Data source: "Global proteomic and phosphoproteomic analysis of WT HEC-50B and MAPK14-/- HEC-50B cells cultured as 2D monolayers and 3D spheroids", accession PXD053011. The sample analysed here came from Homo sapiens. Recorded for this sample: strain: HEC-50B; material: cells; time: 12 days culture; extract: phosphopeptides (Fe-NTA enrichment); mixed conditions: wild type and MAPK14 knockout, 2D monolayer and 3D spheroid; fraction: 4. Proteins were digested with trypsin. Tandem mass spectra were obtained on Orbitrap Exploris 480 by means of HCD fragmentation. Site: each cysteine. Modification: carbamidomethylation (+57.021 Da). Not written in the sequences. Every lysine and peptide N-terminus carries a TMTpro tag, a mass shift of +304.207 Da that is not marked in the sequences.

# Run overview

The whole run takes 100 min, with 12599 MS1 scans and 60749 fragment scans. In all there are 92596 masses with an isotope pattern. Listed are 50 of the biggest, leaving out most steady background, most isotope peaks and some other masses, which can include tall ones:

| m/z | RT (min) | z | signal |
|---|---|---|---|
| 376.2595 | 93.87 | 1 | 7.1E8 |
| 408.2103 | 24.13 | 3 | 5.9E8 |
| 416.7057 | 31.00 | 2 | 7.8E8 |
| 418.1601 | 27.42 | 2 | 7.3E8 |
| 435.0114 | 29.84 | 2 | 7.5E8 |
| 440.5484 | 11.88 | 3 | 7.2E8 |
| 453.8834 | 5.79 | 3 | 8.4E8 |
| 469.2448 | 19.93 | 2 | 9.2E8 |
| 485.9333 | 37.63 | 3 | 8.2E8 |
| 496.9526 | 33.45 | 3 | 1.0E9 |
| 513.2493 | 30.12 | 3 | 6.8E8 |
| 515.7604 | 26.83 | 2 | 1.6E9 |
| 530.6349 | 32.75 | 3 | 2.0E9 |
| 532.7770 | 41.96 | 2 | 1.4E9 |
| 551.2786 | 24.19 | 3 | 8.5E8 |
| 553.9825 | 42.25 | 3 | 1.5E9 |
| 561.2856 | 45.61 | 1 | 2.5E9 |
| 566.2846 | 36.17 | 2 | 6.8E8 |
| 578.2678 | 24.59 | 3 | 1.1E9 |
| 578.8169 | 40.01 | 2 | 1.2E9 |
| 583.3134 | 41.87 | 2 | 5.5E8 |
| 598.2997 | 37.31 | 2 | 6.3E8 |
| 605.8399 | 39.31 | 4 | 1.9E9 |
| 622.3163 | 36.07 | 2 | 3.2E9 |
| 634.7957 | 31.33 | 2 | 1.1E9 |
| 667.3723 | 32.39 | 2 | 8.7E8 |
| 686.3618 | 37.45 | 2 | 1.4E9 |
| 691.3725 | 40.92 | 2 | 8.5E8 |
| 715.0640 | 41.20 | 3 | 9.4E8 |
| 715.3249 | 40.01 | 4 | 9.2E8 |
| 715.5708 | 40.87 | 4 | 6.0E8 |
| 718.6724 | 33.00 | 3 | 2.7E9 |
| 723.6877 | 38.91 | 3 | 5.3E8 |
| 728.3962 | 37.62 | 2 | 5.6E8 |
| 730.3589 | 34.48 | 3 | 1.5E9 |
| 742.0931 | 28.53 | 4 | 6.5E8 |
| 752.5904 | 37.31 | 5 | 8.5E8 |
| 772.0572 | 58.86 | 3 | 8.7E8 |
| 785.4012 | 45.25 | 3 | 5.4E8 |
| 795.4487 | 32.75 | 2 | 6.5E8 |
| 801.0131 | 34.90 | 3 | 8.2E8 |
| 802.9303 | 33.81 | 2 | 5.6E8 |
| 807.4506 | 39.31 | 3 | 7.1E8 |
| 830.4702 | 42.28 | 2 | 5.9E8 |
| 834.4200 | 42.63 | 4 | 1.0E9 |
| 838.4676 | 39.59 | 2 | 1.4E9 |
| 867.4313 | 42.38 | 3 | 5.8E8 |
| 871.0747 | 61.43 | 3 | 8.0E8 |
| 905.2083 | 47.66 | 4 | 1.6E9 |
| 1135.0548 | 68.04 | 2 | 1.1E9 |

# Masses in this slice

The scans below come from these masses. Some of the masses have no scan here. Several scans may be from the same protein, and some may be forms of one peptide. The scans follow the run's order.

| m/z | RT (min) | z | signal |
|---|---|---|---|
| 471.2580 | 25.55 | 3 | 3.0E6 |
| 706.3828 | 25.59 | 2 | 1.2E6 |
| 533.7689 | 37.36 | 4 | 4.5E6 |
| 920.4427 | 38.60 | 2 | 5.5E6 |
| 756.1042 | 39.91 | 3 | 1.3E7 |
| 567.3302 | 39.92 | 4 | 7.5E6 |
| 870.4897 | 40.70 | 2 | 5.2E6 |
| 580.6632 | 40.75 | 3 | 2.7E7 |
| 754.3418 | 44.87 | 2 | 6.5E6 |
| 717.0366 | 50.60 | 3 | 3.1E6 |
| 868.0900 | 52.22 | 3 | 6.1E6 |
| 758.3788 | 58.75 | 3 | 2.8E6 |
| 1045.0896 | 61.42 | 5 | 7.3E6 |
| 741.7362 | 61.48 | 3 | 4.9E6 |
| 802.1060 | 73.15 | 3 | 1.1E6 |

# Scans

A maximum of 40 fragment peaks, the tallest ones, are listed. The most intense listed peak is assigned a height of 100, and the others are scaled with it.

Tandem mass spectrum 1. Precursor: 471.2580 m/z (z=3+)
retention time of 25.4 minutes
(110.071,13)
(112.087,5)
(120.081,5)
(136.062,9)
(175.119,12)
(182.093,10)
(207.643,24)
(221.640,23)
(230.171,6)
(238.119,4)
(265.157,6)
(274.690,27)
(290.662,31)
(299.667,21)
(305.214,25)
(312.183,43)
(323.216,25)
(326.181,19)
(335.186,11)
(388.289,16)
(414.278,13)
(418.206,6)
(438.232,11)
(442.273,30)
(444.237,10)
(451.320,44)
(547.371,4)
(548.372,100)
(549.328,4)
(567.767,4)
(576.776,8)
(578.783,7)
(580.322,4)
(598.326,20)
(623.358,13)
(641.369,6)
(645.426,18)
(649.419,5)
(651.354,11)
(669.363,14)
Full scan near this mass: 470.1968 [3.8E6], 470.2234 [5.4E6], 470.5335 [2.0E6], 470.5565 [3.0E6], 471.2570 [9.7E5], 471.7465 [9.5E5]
Peaks accounted for: 110.071 Imm-H | 221.640 b1^2 | 265.157 b2^2 | 274.690 y2^2 | 299.667 b3-98^2 | 305.214 intact tag | 323.216 y3^2 | 335.186 b4-98^2 | 414.278 a1 | 442.273 b1 | 451.320 y1 | 548.372 y2 | 598.326 b3-98 | 645.426 y3 | 669.363 b4-98
Suggested sequence: HSS(+79.97)APPK - probable; else HS(+79.97)SAPPK - unlikely

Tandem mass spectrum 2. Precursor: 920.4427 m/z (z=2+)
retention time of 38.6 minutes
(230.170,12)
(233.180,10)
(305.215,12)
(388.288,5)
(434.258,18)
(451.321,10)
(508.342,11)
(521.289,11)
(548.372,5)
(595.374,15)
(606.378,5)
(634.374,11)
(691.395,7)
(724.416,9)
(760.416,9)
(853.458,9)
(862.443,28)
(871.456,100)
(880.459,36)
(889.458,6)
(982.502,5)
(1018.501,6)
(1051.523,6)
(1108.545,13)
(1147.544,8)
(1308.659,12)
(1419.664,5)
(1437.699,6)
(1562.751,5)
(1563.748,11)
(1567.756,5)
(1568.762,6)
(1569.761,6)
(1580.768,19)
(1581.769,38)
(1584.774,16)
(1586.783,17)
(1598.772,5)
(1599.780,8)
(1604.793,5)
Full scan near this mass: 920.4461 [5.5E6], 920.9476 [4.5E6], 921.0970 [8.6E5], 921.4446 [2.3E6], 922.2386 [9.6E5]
Peaks accounted for: 305.215 intact tag | 434.258 b1 | 451.321 y1 | 508.342 y2 | 521.289 b2 | 595.374 y3 | 606.378 a3 | 634.374 b3 | 691.395 b4 | 724.416 y4 | 760.416 b5-98 | 853.458 y5 | 871.456 precursor-98^2 | 889.458 b6-98 | 982.502 y6 | 1018.501 b7-98 | 1051.523 y7-98 | 1108.545 y8-98 | 1147.544 b8-98 | 1308.659 y10-98
Suggested sequence: ESLGS(+79.97)EEESGK - confident

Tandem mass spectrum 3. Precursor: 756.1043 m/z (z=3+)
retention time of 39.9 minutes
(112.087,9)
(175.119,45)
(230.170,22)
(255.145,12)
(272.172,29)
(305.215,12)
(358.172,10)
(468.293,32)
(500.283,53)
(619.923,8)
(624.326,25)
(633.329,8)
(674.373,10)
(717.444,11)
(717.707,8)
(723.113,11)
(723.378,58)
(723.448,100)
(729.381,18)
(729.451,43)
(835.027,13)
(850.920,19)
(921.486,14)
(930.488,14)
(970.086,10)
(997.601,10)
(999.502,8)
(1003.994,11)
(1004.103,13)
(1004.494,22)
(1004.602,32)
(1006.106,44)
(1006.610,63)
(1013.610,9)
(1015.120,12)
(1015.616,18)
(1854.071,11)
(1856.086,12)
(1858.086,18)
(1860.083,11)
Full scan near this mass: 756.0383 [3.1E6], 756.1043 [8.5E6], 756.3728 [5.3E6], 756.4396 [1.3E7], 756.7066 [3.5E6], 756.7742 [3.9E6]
Peaks accounted for: 112.087 Imm-R-17 | 175.119 y1 | 305.215 intact tag | 500.283 y4 | 619.923 b3-98^2 | 723.448 precursor-98^3 | 835.027 b7-98^2 | 930.488 y8 | 997.601 b10-98^2 | 999.502 y9-98
Suggested sequence: KKS(+79.97)TSLEPVER - probable

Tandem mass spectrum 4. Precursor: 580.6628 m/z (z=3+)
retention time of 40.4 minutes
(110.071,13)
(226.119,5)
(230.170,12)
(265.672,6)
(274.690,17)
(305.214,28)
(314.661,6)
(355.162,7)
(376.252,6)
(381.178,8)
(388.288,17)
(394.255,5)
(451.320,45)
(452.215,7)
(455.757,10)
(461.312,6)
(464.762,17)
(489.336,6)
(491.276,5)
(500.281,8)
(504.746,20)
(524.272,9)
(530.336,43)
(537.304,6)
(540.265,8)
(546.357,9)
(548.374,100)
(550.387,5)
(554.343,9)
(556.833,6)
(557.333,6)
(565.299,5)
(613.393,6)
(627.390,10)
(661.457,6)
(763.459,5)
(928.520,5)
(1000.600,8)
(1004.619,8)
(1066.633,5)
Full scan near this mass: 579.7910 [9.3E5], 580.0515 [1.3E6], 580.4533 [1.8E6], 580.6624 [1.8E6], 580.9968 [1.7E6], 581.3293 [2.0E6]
Peaks accounted for: 265.672 b2-98^2 | 274.690 y2^2 | 305.214 intact tag | 314.661 b2^2 | 355.162 internal PADA | 381.178 internal PPAD | 451.320 y1 | 452.215 internal PPADA | 455.757 b6-98^2 | 461.312 b1 | 491.276 b7-98^2 | 504.746 b6^2 | 530.336 b2-98 | 540.265 b7^2 | 548.374 y2 | 556.833 y8^2 | 557.333 y8^2 iso1 | 565.299 internal PPADAI | 627.390 b3-98 | 661.457 y3
Suggested sequence: RS(+79.97)PPADAIPK - confident

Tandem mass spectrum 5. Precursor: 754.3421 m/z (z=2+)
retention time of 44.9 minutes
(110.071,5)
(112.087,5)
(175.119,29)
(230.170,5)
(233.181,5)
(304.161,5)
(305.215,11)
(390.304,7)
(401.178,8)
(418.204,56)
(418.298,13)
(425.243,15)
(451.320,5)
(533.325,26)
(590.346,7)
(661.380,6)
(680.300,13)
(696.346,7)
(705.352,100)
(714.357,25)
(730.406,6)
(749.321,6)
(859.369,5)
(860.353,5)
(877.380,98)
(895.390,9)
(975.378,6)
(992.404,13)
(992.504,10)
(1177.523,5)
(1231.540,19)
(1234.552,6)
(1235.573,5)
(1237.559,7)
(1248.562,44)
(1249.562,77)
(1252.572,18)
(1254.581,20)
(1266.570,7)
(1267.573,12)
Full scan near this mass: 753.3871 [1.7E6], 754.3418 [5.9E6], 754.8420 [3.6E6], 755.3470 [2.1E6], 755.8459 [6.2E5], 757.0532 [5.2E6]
Peaks accounted for: 112.087 Imm-R-17 | 175.119 y1 | 304.161 y2 | 305.215 intact tag | 390.304 a1 | 401.178 y3-17 | 418.204 y3 | 418.298 b1 | 533.325 b2 | 590.346 b3 | 661.380 b4 | 680.300 y5 | 705.352 precursor-98^2 | 730.406 b5-98 | 749.321 y6-98 | 877.380 y8-98 | 992.404 y9-98 | 992.504 b7-98
Suggested sequence: LDGAS(+79.97)FDNER - confident

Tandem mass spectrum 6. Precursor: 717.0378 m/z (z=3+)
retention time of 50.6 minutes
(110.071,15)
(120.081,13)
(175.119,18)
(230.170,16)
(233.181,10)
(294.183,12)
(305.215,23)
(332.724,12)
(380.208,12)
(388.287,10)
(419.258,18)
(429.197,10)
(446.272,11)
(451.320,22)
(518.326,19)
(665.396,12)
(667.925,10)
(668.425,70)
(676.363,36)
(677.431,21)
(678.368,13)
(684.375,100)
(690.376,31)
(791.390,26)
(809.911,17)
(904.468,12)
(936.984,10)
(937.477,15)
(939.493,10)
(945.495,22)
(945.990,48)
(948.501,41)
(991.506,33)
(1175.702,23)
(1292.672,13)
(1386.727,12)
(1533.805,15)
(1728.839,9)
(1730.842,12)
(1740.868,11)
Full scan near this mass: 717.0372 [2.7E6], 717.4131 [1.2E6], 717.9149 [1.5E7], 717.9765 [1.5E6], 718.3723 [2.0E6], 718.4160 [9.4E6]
Peaks accounted for: 120.081 Imm-F | 305.215 intact tag | 332.724 y3^2 | 419.258 b1 | 451.320 y1 | 518.326 b2 | 665.396 b3 | 684.375 precursor-98^3 | 1386.727 y11-98 | 1533.805 y12-98 | 1730.842 y13
Suggested sequence: NVFSS(+79.97)SGTSFSGRK - unlikely; else NVFSSSGTSFS(+79.97)GRK - unlikely; else NVFS(+79.97)SSGTSFSGRK - unlikely; else NVFSSS(+79.97)GTSFSGRK - unlikely

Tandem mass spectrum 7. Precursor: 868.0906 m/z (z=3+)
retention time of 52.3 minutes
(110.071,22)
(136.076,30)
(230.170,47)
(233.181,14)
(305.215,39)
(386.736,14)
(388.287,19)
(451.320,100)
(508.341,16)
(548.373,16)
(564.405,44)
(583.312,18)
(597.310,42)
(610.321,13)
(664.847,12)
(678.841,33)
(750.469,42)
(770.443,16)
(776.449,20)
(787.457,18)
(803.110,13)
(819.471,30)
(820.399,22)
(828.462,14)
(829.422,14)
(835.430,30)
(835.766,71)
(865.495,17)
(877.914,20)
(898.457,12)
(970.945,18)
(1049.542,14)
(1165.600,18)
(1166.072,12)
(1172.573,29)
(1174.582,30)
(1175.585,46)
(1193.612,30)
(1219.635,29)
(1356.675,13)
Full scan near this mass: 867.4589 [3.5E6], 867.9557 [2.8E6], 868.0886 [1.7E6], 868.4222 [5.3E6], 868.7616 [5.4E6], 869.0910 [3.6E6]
Peaks accounted for: 136.076 Imm-Y | 305.215 intact tag | 386.736 b4^2 | 451.320 y1 | 564.405 y2 | 597.310 b7^2 | 678.841 b8^2 | 750.469 y4 | 820.399 b11-98^2 | 835.430 precursor-98^3 | 835.766 precursor-98^3 iso1 | 865.495 y5 | 877.914 b12-98^2 | 970.945 b14-98^2 | 1049.542 y7-98 | 1193.612 b7 | 1356.675 b8
Suggested sequence: PVRDEYEYVS(+79.97)DDGELK - confident

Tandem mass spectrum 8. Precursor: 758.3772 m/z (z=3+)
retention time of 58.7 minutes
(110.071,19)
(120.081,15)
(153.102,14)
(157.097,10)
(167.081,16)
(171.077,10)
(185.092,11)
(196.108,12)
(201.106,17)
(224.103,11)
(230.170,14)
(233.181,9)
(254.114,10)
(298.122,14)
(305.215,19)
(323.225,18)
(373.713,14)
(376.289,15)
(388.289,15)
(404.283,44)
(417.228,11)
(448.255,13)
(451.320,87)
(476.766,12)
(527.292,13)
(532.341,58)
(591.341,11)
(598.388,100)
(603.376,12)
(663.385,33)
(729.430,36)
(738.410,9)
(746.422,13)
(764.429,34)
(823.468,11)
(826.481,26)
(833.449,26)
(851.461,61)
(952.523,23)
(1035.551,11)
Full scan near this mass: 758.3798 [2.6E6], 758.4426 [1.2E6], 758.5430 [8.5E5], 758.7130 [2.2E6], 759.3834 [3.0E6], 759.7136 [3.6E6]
Peaks accounted for: 120.081 Imm-F | 157.097 internal SP-28 | 167.081 internal SP-18 | 185.092 internal SP | 305.215 intact tag | 376.289 a1 | 404.283 b1 | 448.255 y5-98^2 | 451.320 y1 | 476.766 y6-98^2 | 527.292 y7-98^2 | 532.341 b2 | 598.388 y2 | 663.385 b3 | 729.430 y3 | 746.422 b4-18 | 764.429 b4 | 823.468 a5 | 826.481 y4 | 833.449 b5-18 | 851.461 b5 | 952.523 y6-98 | 1035.551 b7
Suggested sequence: VQMTSPSSTGS(+79.97)PMFK - confident

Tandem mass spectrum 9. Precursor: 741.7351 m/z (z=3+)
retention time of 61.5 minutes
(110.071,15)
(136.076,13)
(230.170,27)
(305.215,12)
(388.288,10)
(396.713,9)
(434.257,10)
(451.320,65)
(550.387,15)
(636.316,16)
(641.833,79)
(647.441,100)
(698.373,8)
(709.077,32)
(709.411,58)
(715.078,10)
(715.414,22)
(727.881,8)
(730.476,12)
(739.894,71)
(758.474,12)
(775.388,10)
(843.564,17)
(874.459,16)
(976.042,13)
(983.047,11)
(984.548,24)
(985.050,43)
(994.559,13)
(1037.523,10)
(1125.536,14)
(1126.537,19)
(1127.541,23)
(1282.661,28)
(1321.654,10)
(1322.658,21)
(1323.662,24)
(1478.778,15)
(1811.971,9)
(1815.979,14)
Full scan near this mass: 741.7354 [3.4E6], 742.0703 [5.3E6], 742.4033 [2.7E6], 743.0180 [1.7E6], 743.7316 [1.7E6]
Peaks accounted for: 136.076 Imm-Y | 305.215 intact tag | 396.713 b4^2 | 434.257 b1 | 451.320 y1 | 550.387 y2 | 636.316 b3 | 641.833 b8^2 | 647.441 y3 | 698.373 b9^2 | 709.077 precursor-98^3 | 709.411 precursor-98^3 iso1 | 730.476 y4-98 | 739.894 b10-98^2 | 775.388 b4-17 | 843.564 y5-98 | 874.459 b5-17 | 1037.523 b6-17 | 1282.661 b8 | 1478.778 b10-98
Suggested sequence: ESDRVYLDLT(+79.97)PVK - confident

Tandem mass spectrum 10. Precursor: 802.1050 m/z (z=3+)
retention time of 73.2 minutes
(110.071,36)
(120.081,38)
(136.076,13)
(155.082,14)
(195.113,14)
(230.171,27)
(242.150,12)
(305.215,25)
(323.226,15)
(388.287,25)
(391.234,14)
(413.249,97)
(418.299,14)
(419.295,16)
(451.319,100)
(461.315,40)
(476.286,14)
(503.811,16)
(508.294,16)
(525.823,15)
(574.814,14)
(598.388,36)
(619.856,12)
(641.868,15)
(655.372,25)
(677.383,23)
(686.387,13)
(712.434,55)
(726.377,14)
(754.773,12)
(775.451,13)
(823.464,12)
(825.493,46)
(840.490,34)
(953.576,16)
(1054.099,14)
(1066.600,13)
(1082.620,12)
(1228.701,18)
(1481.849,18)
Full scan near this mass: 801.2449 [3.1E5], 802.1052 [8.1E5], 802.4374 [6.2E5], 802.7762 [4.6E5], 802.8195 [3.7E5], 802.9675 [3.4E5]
Peaks accounted for: 120.081 Imm-F | 155.082 internal PG | 195.113 internal PP | 242.150 internal LQ | 305.215 intact tag | 413.249 b5-98^2 | 451.319 y1 | 461.315 b1 | 598.388 y2 | 641.868 b10-98^2 | 677.383 b11-98^2 | 712.434 y3 | 726.377 b11^2 | 823.464 y4-17 | 825.493 b5-98 | 840.490 y4 | 953.576 y5 | 1228.701 y8 | 1481.849 y11
Suggested sequence: RPPTS(+79.97)PGVFGALQNFK - probable

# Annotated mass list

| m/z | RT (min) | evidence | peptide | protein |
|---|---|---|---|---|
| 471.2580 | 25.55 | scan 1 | HSS(+79.97)APPK (site uncertain) | SUPT16H (or a close relative) |
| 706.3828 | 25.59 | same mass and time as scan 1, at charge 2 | HSS(+79.97)APPK (site uncertain) | SUPT16H (or a close relative) |
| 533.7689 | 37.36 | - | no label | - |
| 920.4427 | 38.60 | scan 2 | ESLGS(+79.97)EEESGK | SUPT16H |
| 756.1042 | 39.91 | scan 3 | KKS(+79.97)TSLEPVER | AFAP1L2 |
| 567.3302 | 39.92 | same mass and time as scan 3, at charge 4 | KKS(+79.97)TSLEPVER | AFAP1L2 |
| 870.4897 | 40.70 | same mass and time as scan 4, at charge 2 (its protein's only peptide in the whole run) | RS(+79.97)PPADAIPK | RCC1 (rests on one peptide) |
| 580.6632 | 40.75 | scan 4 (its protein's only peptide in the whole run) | RS(+79.97)PPADAIPK | RCC1 (rests on one peptide) |
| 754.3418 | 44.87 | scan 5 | LDGAS(+79.97)FDNER | UBR5 |
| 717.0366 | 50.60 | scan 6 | NVFSS(+79.97)SGTSFSGRK (only a guess) | NUP153, if the peptide is right |
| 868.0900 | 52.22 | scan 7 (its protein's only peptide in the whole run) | PVRDEYEYVS(+79.97)DDGELK | PHF2 (rests on one peptide) |
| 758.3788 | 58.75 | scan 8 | VQMTSPSSTGS(+79.97)PMFK | NUP153 |
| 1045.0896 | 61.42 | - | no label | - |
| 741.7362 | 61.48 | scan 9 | ESDRVYLDLT(+79.97)PVK | AFAP1L2 |
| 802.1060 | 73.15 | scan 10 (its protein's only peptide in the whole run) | RPPTS(+79.97)PGVFGALQNFK | PHF2 (rests on one peptide) |

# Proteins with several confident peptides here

- Scans 1 and 2: 2 peptides of FACT complex subunit SPT16 (SUPT16H, Q9Y5B9). These scans cover residues 978-988 and 1037-1043 of its 1047 residues. 1 of the peptides could also come from a close relative.
- Scans 3 and 9: 2 peptides of Actin filament-associated protein 1-like 2 (AFAP1L2, Q8N4X5). These scans cover residues 342-352 and 532-544 of its 818 residues.
- Scans 7 and 10: 2 peptides of Lysine-specific demethylase PHF2 (PHF2, O75151). These scans cover residues 651-666 and 672-687 of its 1096 residues.